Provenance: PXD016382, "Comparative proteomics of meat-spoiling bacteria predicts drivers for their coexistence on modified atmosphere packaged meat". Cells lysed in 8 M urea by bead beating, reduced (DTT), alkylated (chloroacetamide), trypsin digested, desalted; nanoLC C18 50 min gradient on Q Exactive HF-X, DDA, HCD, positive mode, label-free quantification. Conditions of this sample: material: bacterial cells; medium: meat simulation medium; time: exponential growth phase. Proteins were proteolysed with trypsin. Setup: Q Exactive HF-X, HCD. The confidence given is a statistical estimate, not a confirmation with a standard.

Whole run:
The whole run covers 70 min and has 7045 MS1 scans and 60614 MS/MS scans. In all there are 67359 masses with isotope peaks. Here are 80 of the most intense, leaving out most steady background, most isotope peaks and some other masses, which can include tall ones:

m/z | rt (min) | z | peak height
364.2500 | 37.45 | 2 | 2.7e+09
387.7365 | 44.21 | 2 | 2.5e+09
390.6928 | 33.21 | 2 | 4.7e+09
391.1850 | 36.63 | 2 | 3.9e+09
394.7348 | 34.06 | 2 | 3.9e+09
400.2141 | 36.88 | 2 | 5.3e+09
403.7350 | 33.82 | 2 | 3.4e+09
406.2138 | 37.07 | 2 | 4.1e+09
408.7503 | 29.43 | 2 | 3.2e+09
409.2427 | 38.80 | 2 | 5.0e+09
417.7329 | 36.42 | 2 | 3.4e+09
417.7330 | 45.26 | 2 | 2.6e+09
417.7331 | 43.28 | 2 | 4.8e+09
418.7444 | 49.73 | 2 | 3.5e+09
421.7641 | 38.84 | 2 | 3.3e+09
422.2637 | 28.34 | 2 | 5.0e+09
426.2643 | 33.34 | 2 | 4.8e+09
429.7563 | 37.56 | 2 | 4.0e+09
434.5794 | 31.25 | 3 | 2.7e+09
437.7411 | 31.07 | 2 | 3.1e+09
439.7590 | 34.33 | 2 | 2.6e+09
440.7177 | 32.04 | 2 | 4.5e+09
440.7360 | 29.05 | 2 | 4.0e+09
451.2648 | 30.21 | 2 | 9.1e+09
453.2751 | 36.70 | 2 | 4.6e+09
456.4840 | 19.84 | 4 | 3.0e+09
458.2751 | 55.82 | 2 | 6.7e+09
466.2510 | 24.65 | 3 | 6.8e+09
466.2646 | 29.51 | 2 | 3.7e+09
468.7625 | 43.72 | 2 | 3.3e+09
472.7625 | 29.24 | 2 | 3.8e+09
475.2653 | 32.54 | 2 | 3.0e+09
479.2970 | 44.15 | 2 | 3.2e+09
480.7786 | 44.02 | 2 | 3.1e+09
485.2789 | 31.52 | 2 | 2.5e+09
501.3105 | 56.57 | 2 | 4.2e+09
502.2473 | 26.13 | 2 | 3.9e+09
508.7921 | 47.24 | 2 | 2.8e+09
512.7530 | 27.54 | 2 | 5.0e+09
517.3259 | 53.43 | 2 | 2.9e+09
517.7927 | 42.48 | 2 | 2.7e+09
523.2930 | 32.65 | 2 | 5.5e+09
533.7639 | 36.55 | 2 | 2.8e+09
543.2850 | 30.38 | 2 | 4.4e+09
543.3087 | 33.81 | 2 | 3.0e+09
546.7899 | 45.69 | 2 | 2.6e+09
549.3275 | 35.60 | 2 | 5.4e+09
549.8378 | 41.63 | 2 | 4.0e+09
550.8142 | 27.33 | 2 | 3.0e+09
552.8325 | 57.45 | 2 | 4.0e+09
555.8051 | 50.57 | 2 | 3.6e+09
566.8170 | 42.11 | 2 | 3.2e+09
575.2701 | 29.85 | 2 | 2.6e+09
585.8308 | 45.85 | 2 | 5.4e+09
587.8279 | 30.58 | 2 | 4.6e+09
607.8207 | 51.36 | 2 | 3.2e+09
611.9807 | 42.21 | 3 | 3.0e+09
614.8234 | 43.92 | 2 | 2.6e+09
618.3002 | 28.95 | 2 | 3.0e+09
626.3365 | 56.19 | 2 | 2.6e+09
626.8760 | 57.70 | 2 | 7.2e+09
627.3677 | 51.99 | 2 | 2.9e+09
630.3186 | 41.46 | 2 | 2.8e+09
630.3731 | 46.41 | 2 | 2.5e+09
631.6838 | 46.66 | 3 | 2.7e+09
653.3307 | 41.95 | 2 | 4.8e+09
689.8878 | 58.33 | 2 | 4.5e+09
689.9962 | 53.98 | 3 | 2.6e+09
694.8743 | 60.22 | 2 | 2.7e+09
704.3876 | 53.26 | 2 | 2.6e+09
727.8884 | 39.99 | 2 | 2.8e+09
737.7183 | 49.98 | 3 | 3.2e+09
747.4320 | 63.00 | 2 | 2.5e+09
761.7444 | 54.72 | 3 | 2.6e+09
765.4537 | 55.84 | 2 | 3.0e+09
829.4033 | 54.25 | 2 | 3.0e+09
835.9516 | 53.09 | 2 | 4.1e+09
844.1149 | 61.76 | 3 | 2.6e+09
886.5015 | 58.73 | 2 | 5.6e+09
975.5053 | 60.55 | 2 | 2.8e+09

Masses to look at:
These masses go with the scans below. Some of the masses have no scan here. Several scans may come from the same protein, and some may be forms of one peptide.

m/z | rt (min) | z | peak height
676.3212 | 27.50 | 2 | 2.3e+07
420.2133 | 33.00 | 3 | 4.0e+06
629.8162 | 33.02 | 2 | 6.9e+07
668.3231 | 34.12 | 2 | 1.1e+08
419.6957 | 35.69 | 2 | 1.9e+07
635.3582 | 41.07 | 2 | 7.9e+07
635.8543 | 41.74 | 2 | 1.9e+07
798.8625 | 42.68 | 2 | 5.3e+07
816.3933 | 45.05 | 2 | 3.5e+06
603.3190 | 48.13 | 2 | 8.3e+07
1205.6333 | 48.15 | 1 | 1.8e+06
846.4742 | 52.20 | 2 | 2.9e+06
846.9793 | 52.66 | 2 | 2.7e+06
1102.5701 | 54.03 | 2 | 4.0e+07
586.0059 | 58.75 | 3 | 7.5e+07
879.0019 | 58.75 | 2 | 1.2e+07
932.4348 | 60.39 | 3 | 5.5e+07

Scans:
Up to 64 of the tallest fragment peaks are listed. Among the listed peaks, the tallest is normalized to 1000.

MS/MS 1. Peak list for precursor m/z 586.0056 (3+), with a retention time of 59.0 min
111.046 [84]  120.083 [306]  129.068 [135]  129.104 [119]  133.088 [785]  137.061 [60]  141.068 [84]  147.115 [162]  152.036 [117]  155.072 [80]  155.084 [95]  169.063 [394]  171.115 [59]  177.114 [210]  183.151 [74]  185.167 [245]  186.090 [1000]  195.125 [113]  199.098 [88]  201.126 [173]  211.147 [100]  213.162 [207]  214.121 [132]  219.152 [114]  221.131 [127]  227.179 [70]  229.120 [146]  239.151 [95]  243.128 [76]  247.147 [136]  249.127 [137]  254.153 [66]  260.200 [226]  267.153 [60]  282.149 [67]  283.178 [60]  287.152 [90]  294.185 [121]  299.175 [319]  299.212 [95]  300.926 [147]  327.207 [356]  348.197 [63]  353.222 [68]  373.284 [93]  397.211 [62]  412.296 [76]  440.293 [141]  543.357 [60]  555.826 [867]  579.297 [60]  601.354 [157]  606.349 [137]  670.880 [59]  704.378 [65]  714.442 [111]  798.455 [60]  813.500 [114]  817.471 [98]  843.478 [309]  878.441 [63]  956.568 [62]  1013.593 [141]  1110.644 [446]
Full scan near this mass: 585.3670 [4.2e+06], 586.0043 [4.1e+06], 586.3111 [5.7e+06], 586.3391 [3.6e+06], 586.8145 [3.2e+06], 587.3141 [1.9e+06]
Fragment matches: 147.115: y1 +K, 294.185: y2 +F, 601.354: y5 +GHI, 714.442: y6 +I, 843.478: y7 +E, 956.568: y8 +I, 1013.593: y9 +G, 1110.644: y10 +P, 555.826: y10++, 606.349: y11++ +T, 186.090: b2 +GQ, 299.175: b3 +L, 129.104: y1-H2O, 670.880: y12-H2O++, 169.063: b2-NH3, 282.149: b3-NH3, 155.084: int PG, 171.115: int GI, 185.167: int LV-CO, 213.162: int LV, 219.152: int VF-CO, 221.131: int FT-CO, 247.147: int VF, 249.127: int FT, 348.197: int VFT, 397.211: int PGIE, 120.083: immonium F
Best candidate: GQLVFTPGIEIGHIFK, probability 99%

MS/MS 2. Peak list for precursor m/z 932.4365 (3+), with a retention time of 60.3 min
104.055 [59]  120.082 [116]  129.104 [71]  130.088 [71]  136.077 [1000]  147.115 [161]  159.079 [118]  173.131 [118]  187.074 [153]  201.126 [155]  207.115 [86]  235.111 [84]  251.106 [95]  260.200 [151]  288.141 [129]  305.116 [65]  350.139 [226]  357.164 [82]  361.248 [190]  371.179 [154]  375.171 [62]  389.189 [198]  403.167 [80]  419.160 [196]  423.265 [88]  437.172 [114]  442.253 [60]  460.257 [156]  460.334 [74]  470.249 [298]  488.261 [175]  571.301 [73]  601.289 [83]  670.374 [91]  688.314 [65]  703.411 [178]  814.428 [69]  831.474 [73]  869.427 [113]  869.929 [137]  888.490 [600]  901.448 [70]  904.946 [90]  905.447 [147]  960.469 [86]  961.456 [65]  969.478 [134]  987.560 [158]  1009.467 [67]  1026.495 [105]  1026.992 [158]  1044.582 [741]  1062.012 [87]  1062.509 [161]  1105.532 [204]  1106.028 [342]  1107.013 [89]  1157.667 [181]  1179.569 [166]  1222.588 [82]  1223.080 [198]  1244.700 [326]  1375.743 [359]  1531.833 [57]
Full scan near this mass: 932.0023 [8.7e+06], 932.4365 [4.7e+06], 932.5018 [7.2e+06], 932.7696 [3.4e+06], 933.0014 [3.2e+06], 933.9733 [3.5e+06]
Fragment matches: 147.115: y1 +K, 260.200: y2 +I, 423.265: y3 +Y, 969.478: y8, 869.427: y15++, 904.946: y16++ +A, 1026.495: y18++ +DQ, 1062.012: y19++ +A, 1105.532: y20++ +S, 1222.588: y22++ +SF, 187.074: b2 +DA, 350.139: b3 +Y, 437.172: b4 +S, 129.104: y1-H2O, 130.088: y1-NH3, 960.469: y17-NH3++, 419.160: b4-H2O, 159.079: a2, 104.055: immonium M, 120.082: immonium F, 136.077: immonium Y, 869.929: y15++ isotope, 905.447: y16++ isotope, 1026.992: y18++ isotope, 1062.509: y19++ isotope, 1106.028: y20++ isotope, 1223.080: y22++ isotope
Best candidate: DAYSFSADQAGLDQAFHNMETAYIK as its M+2 isotope, probability 98%

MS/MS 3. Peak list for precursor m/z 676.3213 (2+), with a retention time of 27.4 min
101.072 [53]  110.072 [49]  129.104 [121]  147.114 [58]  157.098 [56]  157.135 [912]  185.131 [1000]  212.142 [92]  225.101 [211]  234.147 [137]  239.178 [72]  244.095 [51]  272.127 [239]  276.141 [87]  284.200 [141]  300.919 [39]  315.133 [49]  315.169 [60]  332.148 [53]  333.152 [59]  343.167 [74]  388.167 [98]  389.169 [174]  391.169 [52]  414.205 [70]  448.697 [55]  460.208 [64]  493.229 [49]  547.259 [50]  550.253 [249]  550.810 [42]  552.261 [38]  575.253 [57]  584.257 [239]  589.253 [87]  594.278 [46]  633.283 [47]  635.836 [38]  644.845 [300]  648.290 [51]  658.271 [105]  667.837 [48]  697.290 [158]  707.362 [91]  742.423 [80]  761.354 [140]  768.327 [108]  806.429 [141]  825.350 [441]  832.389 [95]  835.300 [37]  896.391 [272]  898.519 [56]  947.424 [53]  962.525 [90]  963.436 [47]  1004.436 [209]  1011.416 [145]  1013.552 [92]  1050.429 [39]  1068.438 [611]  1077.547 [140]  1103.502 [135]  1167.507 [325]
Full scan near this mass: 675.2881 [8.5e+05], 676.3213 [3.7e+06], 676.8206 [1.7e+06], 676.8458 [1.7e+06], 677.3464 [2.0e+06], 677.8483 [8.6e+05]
Fragment matches: 147.114: y1 +K, 234.147: y2 +S, 493.229: y5 +GSD, 550.253: y6 +G, 697.290: y7 +M(+15.99), 768.327: y8 +A, 825.350: y9 +G, 896.391: y10 +A, 448.697: y10++, 1011.416: y11 +D, 1068.438: y12 +G, 1167.507: y13 +V, 584.257: y13++, 185.131: b2 +AI, 284.200: b3 +V, 129.104: y1-H2O, 332.148: y3-NH3, 761.354: y9-CH4SO, 832.389: y10-CH4SO, 1004.436: y12-CH4SO, 1050.429: y12-H2O, 1103.502: y13-CH4SO, 552.261: y13-CH4SO++, 575.253: y13-H2O++, 157.135: a2, 157.098: int VG, 244.095: int GDA, 272.127: int VGD, 315.133: int DAGA, 343.167: int VGDA
Best candidate: AIVGDAGAM(+15.99)GGSDSK, probability 99%
Another precursor seems to contribute: M(+15.99)KDGVVIM(+15.99)NASR, charge 2, m/z 676.84; its peaks: 276.141: b2, 391.169: b3, 547.259: b5, 707.362: y6, 806.429: y7, 962.525: y9, 1077.547: y10

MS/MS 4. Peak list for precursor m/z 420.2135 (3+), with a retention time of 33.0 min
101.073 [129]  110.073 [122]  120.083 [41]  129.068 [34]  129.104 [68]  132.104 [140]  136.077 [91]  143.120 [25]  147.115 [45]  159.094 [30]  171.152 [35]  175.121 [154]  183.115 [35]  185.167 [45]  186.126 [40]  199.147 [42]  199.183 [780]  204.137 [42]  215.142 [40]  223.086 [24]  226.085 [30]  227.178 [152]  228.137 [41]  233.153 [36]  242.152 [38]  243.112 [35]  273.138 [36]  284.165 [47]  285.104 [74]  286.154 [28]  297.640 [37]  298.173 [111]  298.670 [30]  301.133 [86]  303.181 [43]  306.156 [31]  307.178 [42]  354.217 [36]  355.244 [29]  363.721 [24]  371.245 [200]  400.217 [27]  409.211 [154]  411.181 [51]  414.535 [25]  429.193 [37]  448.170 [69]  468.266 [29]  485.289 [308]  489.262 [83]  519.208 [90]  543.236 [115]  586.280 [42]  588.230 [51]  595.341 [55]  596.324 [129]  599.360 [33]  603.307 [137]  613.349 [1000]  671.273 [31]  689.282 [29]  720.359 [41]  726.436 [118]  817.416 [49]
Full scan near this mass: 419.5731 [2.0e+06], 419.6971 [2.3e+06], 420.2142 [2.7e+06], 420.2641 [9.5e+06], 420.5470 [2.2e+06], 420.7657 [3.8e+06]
Fragment matches: 175.121: y1 +R, 303.181: y2 +Q, 489.262: y3 +W, 603.307: y4 +N, 301.133: b2 +HY, 429.193: b3 +Q, 543.236: b4 +N, 286.154: y2-NH3, 586.280: y4-NH3, 411.181: b3-H2O, 273.138: a2, 414.535: precursor-NH3+++, 101.073: immonium Q, 110.073: immonium H, 136.077: immonium Y, 159.094: immonium W
Best candidate: HYQNINWQR, probability 99%
Another precursor seems to contribute: LIQNPVR, charge 2, m/z 420.26; its peaks: 227.178: b2, 371.245: y3, 485.289: y4, 613.349: y5, 726.436: y6

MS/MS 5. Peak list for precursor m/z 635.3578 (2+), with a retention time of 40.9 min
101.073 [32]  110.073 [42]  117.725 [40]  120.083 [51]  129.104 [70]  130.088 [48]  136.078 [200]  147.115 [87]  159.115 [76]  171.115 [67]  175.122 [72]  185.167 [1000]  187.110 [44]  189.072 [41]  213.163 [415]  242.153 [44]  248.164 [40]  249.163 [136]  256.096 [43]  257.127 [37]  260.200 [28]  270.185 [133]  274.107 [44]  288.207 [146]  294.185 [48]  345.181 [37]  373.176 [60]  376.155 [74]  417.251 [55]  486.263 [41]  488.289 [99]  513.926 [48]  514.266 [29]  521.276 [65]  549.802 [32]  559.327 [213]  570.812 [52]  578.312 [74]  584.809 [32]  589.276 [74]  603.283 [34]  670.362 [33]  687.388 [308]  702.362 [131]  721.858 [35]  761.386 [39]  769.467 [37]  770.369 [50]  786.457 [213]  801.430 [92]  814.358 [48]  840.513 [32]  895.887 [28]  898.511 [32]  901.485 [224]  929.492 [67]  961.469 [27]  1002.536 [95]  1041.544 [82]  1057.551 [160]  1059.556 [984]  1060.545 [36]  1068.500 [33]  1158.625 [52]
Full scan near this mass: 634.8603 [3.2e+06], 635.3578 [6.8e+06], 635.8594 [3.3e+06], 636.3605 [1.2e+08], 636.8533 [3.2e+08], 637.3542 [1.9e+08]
Fragment matches: 175.122: y1 +R, 589.276: y5, 702.362: y6 +L, 801.430: y7 +V, 929.492: y8 +Q, 1057.551: y10 +GA, 213.163: b2 +VL, 270.185: b3 +G, 185.167: a2, 242.153: int LGA, 257.127: int GAQ, 101.073: immonium Q
Best candidate: VLGAQVLNENGR, probability 99%

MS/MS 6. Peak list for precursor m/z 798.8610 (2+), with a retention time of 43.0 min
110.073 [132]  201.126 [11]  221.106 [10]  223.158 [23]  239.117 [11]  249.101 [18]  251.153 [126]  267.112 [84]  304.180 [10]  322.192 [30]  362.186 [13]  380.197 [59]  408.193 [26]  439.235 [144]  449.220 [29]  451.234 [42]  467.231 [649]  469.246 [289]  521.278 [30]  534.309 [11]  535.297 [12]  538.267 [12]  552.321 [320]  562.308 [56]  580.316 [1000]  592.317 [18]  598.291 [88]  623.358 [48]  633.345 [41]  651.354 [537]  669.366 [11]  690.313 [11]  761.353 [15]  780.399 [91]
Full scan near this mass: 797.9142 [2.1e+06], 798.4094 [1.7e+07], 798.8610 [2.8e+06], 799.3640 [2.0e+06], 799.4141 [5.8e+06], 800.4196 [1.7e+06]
Fragment matches: 690.313: y7, 761.353: y8 +A
Best candidate: AADM(+15.99)ANFVAGANEDGK, probability 60%

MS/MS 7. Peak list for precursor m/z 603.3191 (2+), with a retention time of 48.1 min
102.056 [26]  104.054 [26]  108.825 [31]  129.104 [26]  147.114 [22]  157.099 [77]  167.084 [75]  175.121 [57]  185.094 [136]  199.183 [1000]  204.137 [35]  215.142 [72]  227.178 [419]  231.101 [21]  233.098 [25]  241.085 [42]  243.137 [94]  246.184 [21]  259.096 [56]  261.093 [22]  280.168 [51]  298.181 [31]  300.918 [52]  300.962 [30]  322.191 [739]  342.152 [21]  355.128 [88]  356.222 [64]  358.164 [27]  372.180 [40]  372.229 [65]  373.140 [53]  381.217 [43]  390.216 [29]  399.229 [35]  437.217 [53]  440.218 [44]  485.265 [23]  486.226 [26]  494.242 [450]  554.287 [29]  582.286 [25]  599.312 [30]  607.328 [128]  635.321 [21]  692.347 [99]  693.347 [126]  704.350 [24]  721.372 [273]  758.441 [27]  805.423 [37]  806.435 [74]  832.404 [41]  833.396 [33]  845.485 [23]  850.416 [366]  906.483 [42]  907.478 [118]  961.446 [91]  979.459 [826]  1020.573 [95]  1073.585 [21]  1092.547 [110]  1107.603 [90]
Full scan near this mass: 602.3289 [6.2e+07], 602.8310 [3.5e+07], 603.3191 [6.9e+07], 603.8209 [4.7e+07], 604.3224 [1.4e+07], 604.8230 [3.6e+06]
Fragment matches: 175.121: y1 +R, 322.191: y2 +F, 437.217: y3 +D, 494.242: y4 +G, 607.328: y5 +I, 721.372: y6 +N, 850.416: y7 +E, 979.459: y8 +E, 1092.547: y9 +L, 227.178: b2 +LL, 356.222: b3 +E, 485.265: b4 +E, 599.312: b5 +N, 704.350: y6-NH3, 832.404: y7-H2O, 833.396: y7-NH3, 961.446: y8-H2O, 582.286: b5-NH3, 199.183: a2, 215.142: int LE-CO, 231.101: int EE-CO, 241.085: int EE-H2O, 243.137: int LE, 259.096: int EE, 355.128: int EEN-H2O, 372.180: int LEE, 373.140: int EEN, 486.226: int LEEN, 102.056: immonium E
Best candidate: LLEENIGDFR, probability 99%

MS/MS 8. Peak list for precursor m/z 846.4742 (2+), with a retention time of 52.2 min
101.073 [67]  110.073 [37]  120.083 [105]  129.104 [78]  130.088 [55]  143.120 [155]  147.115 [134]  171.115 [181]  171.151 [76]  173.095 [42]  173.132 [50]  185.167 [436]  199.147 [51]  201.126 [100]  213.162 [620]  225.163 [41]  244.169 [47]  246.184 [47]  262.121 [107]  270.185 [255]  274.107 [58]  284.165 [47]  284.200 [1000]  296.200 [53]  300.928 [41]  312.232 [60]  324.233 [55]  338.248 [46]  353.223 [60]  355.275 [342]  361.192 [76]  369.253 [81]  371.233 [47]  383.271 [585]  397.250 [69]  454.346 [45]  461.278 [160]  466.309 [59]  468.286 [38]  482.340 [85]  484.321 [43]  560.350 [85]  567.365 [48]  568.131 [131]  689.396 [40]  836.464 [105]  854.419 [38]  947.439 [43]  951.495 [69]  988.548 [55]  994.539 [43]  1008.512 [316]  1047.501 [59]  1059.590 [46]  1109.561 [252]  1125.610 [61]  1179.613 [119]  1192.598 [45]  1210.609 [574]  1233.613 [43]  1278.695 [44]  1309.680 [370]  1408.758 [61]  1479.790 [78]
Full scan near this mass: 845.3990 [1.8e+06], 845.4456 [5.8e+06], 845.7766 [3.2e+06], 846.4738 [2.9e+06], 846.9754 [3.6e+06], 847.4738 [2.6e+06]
Fragment matches: 147.115: y1 +K, 246.184: y2 +V, 461.278: y4 +NT, 560.350: y5 +V, 689.396: y6 +E, 836.464: y7 +F, 951.495: y8 +D, 1008.512: y9 +G, 1109.561: y10 +T, 1210.609: y11 +T, 1309.680: y12 +V, 1408.758: y13 +V, 1479.790: y14 +A, 213.162: b2 +LV, 284.200: b3 +A, 383.271: b4 +V, 482.340: b5 +V, 129.104: y1-H2O, 130.088: y1-NH3, 1192.598: y11-H2O, 185.167: a2, 355.275: a4, 454.346: a5, 143.120: int VA-CO, 171.115: int VA, 171.151: int VV-CO, 173.132: int VT-CO, 199.147: int VV, 201.126: int VT, 270.185: int VAV, 274.107: int TGD, 369.253: int VAVV, 371.233: int AVVT, 120.083: immonium F
Best candidate: LVAVVTTGDFEVNTVK, probability 99%

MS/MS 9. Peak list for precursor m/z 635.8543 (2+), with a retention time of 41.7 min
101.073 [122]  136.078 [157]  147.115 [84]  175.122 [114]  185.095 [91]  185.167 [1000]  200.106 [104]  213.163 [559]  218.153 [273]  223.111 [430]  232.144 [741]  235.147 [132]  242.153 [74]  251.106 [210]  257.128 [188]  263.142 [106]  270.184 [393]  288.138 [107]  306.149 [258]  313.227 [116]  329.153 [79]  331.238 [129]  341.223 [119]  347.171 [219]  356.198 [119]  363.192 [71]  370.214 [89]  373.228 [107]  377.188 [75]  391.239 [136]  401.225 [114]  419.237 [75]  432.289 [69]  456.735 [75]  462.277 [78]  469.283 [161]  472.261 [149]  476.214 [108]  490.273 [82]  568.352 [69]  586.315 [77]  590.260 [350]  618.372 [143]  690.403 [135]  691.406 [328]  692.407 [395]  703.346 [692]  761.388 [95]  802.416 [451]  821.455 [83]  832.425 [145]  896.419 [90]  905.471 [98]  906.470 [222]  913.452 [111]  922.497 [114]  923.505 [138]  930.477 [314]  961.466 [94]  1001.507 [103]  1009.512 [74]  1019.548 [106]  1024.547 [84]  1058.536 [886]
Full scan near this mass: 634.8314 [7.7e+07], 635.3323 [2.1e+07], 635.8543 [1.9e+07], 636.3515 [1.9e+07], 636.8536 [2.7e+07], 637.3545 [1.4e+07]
Relative to scan 5, this peptide measures about 0.99 Da heavier. Shared peaks include that scan's b2, b3 and y1. Shifted by that mass: that scan's y5 to 590.260, y6 to 703.346, y7 to 802.416, y8 to 930.477, y10 to 1058.536.
Fragment matches: 175.122: y1 +R, 232.144: y2 +G, 347.171: y3 +N(+0.98), 476.214: y4 +E, 590.260: y5 +N, 703.346: y6 +L, 802.416: y7 +V, 930.477: y8 +Q, 1001.507: y9 +A, 1058.536: y10 +G, 586.315: y11++ +L, 213.163: b2 +VL, 270.184: b3 +G, 341.223: b4 +A, 469.283: b5 +Q, 568.352: b6 +V, 913.452: y8-NH3, 456.735: y8-H2O++, 185.167: a2, 313.227: a4, 200.106: int AQ, 242.153: int LGA, 257.128: int GAQ, 356.198: int GAQV, 370.214: int LGAQ, 101.073: immonium Q
Best candidate: VLGAQVLNEN(+0.98)GR, probability 90%

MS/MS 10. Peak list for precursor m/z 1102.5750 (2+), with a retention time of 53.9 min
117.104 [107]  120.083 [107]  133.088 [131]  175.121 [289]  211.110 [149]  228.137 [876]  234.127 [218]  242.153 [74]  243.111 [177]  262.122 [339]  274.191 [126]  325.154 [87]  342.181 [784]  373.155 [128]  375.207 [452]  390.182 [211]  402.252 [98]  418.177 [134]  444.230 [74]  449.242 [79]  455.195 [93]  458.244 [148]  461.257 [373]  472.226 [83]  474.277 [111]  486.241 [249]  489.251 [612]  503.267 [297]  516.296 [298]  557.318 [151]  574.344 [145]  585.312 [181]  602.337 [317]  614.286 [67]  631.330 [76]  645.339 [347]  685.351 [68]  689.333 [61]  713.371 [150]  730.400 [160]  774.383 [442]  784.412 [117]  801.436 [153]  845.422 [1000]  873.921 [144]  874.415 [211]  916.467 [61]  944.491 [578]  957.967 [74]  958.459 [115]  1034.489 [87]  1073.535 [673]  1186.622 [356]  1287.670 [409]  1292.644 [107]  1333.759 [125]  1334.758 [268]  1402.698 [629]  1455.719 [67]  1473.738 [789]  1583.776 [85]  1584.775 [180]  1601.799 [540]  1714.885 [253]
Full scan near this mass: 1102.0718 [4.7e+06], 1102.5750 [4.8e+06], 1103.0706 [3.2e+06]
Fragment matches: 175.121: y1 +R, 274.191: y2 +V, 402.252: y3 +Q, 516.296: y4 +N, 645.339: y5 +E, 774.383: y6 +E, 845.422: y7 +A, 944.491: y8 +V, 1073.535: y9 +E, 1186.622: y10 +L, 1287.670: y11 +T, 1402.698: y12 +D, 1473.738: y13 +A, 1601.799: y14 +Q, 1714.885: y15 +L, 228.137: b2 +VQ, 342.181: b3 +N, 489.251: b4 +F, 602.337: b5 +L, 730.400: b6 +Q, 801.436: b7 +A, 916.467: b8 +D, 1455.719: y13-H2O, 1583.776: y14-H2O, 1584.775: y14-NH3, 211.110: b2-NH3, 325.154: b3-NH3, 472.226: b4-NH3, 585.312: b5-NH3, 713.371: b6-NH3, 784.412: b7-NH3, 461.257: a4, 574.344: a5, 234.127: int NF-CO, 242.153: int LQ, 243.111: int QN, 262.122: int NF, 375.207: int NFL, 390.182: int QNF, 503.267: int QNFL, 120.083: immonium F
Best candidate: VQNFLQADTLEVAEENQVR as its M+1 isotope, probability 99%

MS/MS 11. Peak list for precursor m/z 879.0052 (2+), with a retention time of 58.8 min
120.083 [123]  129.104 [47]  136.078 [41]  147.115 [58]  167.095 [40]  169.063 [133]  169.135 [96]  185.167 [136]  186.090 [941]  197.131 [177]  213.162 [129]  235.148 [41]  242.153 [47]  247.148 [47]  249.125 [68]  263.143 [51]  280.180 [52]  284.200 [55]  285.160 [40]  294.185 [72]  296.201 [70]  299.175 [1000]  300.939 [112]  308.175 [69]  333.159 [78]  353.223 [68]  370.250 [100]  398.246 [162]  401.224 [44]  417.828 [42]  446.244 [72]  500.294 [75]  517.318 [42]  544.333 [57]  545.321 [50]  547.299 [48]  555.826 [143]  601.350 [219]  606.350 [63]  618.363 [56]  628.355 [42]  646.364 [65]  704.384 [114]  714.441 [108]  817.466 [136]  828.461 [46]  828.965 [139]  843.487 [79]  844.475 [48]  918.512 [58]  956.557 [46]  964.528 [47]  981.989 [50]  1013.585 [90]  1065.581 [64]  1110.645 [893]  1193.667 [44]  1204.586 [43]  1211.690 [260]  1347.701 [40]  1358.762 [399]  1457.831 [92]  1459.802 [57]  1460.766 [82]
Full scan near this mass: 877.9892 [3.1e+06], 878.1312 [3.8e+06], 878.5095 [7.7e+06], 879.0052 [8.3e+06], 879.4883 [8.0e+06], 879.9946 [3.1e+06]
Fragment matches: 147.115: y1 +K, 294.185: y2 +F, 544.333: y4 +HI, 601.350: y5 +G, 714.441: y6 +I, 843.487: y7 +E, 1013.585: y9 +GI, 1110.645: y10 +P, 555.826: y10++, 1211.690: y11 +T, 606.350: y11++, 1358.762: y12 +F, 1457.831: y13 +V, 186.090: b2 +GQ, 299.175: b3 +L, 398.246: b4 +V, 545.321: b5 +F, 646.364: b6 +T, 129.104: y1-H2O, 169.063: b2-NH3, 628.355: b6-H2O, 370.250: a4, 517.318: a5, 185.167: int LV-CO, 213.162: int LV, 242.153: int QL, 247.148: int VF, 249.125: int FT, 308.175: int IGH, 120.083: immonium F
Best candidate: GQLVFTPGIEIGHIFK as its M+1 isotope, probability 99%

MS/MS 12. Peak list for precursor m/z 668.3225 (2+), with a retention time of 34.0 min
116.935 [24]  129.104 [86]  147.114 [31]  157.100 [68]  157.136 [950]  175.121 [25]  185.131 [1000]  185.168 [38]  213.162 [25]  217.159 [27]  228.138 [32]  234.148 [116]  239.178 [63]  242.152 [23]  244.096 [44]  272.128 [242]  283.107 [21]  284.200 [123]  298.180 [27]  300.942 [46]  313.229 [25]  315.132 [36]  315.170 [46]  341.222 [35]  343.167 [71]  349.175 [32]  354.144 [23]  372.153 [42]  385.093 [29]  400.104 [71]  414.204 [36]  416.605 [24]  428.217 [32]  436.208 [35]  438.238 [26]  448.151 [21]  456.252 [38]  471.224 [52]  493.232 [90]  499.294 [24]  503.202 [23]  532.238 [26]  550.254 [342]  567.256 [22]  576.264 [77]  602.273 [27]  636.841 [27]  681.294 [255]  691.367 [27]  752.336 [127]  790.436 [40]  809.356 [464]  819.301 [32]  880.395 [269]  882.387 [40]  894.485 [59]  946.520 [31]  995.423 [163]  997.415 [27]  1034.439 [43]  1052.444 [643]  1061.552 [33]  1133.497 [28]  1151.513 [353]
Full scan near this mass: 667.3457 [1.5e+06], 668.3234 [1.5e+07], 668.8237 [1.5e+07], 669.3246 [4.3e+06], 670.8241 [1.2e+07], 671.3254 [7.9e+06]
Against scan 3, this peptide measures about 16.00 Da lighter. Shared peaks include scan 3's b2, b3, y1, y2, y5 and y6. Moved by the same mass: scan 3's y7 to 681.294, y8 to 752.336, y9 to 809.356, y10 to 880.395, y11 to 995.423.
Fragment matches: 147.114: y1 +K, 234.148: y2 +S, 349.175: y3 +D, 436.208: y4 +S, 493.232: y5 +G, 550.254: y6 +G, 681.294: y7 +M, 752.336: y8 +A, 809.356: y9 +G, 880.395: y10 +A, 995.423: y11 +D, 1052.444: y12 +G, 1151.513: y13 +V, 576.264: y13++, 185.131: b2 +AI, 284.200: b3 +V, 341.222: b4 +G, 456.252: b5 +D, 129.104: y1-H2O, 532.238: y6-H2O, 1034.439: y12-H2O, 1133.497: y13-H2O, 567.256: y13-H2O++, 438.238: b5-H2O, 157.136: a2, 313.229: a4, 157.100: int VG, 185.168: int IV-CO, 213.162: int IV, 244.096: int GDA, 272.128: int VGD, 315.132: int DAGA, 343.167: int VGDA
Best candidate: AIVGDAGAMGGSDSK, probability 99%
Another precursor seems to contribute: M(+15.99)KDGVVIMNASR, charge 2, m/z 668.85; its peaks: 175.121: y1, 691.367: y6, 790.436: y7, 946.520: y9, 1061.552: y10

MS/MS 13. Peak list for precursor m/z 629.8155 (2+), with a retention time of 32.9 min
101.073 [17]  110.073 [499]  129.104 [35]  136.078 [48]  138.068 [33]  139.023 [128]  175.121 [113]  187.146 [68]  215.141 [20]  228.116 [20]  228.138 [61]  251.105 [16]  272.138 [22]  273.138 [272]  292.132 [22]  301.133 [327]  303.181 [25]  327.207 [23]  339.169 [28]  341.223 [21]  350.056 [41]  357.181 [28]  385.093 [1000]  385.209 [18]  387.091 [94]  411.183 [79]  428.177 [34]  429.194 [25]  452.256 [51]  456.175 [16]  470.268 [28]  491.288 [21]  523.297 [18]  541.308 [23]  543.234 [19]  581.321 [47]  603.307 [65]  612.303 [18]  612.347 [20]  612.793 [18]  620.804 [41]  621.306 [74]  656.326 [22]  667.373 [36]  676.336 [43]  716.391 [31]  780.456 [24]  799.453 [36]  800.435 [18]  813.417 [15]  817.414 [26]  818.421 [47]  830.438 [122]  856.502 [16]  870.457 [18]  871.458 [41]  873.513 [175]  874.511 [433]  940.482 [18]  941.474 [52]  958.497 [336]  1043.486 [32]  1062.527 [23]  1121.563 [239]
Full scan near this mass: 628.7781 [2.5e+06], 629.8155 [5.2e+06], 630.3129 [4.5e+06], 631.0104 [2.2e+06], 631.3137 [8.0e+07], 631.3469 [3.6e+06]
The same neutral mass as scan 4, at another charge and at about the same time. The peaks in common include that scan's b2, b3, b4, y1, y2 and y4.
Fragment matches: 175.121: y1 +R, 303.181: y2 +Q, 603.307: y4 +NW, 716.391: y5 +I, 830.438: y6 +N, 958.497: y7 +Q, 1121.563: y8 +Y, 301.133: b2 +HY, 429.194: b3 +Q, 543.234: b4 +N, 656.326: b5 +I, 813.417: y6-NH3, 941.474: y7-NH3, 411.183: b3-H2O, 273.138: a2, 620.804: precursor-H2O++, 621.306: precursor-NH3++, 228.138: int NI, 292.132: int YQ, 101.073: immonium Q, 110.073: immonium H, 136.078: immonium Y
Best candidate: HYQNINWQR, probability 99%

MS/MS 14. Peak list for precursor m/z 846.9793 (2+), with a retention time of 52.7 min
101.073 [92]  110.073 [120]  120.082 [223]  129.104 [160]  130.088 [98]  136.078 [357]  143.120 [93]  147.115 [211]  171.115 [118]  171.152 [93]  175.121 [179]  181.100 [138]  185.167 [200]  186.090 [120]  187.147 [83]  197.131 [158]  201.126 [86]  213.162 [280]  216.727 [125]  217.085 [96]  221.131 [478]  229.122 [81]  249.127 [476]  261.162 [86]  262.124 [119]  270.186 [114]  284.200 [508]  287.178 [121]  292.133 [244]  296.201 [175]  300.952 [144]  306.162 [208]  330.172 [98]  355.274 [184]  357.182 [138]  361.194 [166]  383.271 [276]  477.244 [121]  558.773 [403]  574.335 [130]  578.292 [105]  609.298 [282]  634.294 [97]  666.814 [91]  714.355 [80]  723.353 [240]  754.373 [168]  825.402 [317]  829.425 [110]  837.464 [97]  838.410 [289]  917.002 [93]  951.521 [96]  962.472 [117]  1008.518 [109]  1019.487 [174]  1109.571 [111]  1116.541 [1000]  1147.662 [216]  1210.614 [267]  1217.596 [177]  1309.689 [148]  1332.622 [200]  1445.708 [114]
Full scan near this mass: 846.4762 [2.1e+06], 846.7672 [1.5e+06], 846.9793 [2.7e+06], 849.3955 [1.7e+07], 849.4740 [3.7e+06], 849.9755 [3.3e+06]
Fragment matches: 147.115: y1 +K, 1008.518: y9, 1109.571: y10 +T, 1210.614: y11 +T, 1309.689: y12 +V, 213.162: b2 +LV, 284.200: b3 +A, 383.271: b4 +V, 129.104: y1-H2O, 130.088: y1-NH3, 185.167: a2, 355.274: a4, 837.464: precursor-H2O++, 270.186: int VAV, 120.082: immonium F
Best candidate: LVAVVTTGDFEVNTVK as its M+1 isotope, probability 90%

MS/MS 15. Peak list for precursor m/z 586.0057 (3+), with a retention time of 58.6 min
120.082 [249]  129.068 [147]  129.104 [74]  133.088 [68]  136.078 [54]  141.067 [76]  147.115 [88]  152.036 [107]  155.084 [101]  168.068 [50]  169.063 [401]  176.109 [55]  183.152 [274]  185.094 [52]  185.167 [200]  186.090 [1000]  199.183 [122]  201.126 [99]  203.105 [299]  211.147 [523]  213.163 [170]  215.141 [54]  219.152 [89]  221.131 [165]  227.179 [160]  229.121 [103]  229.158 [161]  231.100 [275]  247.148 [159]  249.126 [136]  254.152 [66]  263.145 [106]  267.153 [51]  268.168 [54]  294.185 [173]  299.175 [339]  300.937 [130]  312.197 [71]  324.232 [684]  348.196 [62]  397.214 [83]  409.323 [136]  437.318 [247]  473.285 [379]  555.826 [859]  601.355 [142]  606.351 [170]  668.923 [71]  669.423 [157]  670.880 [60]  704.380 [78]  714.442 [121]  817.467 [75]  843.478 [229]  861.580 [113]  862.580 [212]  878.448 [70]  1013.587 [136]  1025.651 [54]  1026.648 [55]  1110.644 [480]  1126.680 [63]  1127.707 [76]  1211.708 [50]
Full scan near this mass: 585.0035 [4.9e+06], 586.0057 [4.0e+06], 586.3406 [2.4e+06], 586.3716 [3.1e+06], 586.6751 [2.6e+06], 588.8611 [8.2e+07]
The same precursor as scan 1 and at about the same time. Shared peaks include scan 1's y2, y5, y6, y7, y9, y10, y10++ and y11++.
Fragment matches: 147.115: y1 +K, 294.185: y2 +F, 601.355: y5 +GHI, 714.442: y6 +I, 843.478: y7 +E, 1013.587: y9 +GI, 1110.644: y10 +P, 555.826: y10++, 606.351: y11++ +T, 186.090: b2 +GQ, 299.175: b3 +L, 129.104: y1-H2O, 670.880: y12-H2O++, 169.063: b2-NH3, 268.168: int PGI, 348.196: int VFT, 397.214: int PGIE, 120.082: immonium F
Best candidate: GQLVFTPGIEIGHIFK, probability 99%

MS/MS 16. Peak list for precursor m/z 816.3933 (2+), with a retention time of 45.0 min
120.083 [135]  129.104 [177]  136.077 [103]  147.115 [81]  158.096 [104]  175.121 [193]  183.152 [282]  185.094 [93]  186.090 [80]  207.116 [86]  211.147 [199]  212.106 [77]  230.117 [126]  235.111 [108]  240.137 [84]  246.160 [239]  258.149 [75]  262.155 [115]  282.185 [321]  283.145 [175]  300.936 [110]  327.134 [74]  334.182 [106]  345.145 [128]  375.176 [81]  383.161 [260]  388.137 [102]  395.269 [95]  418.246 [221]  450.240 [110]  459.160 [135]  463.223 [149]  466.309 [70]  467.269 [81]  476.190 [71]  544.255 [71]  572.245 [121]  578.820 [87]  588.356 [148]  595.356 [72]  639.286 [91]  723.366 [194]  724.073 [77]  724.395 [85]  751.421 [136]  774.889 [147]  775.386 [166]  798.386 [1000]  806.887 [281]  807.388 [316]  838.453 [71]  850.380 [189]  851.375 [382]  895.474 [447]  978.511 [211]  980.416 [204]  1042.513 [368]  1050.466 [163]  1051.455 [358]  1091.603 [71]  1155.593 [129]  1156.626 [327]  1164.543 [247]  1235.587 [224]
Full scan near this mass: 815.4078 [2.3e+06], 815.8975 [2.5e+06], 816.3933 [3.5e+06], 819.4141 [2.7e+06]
Fragment matches: 175.121: y1 +R, 262.155: y2 +S, 418.246: y4 +GV, 588.356: y6 +GI, 751.421: y7 +Y, 838.453: y8 +S, 895.474: y9 +G, 1042.513: y10 +M(+15.99), 1155.593: y11 +I, 230.117: b2 +QT, 345.145: b3 +D, 476.190: b4 +M, 158.096: y1-NH3, 978.511: y10-CH4SO, 1091.603: y11-CH4SO, 212.106: b2-H2O, 327.134: b3-H2O, 459.160: b4-NH3, 572.245: b5-NH3, 806.887: precursor-H2O++, 334.182: int YGI, 136.077: immonium Y, 807.388: precursor-H2O++ isotope
Best candidate: QTDMIM(+15.99)GSYGIGVSR as its M+1 isotope, probability 99%

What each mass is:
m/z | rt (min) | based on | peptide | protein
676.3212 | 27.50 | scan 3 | AIVGDAGAM(+15.99)GGSDSK | proS
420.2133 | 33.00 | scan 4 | HYQNINWQR | proS
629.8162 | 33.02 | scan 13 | HYQNINWQR | proS
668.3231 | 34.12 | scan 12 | AIVGDAGAMGGSDSK | proS
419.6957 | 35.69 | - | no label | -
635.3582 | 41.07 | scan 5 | VLGAQVLNENGR | proS
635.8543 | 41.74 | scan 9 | VLGAQVLNEN(+0.98)GR | proS
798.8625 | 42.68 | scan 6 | AADM(+15.99)ANFVAGANEDGK (uncertain) | proS, if the peptide is right
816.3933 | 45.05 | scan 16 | QTDMIM(+15.99)GSYGIGVSR as its M+1 isotope | proS
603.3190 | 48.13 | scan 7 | LLEENIGDFR | proS
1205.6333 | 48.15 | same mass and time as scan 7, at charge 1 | LLEENIGDFR | proS
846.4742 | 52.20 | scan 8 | LVAVVTTGDFEVNTVK | proS
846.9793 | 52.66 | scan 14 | LVAVVTTGDFEVNTVK as its M+1 isotope | proS
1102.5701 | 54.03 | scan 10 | VQNFLQADTLEVAEENQVR as its M+1 isotope | proS
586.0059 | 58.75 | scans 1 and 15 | GQLVFTPGIEIGHIFK | proS
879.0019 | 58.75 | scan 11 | GQLVFTPGIEIGHIFK as its M+1 isotope | proS
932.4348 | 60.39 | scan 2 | DAYSFSADQAGLDQAFHNMETAYIK as its M+2 isotope | proS

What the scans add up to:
- Scans 1, 2, 3, 4, 5, 7, 8, 9, 10, 11, 12, 13, 14, 15 and 16: 9 peptides of Proline--tRNA ligase (proS, A0ABN1PZN9). These scans cover residues 159-183, 194-208, 289-323, 366-374, 378-387, 400-415 and 423-449 of its 571 residues. Scan 6 may belong here too.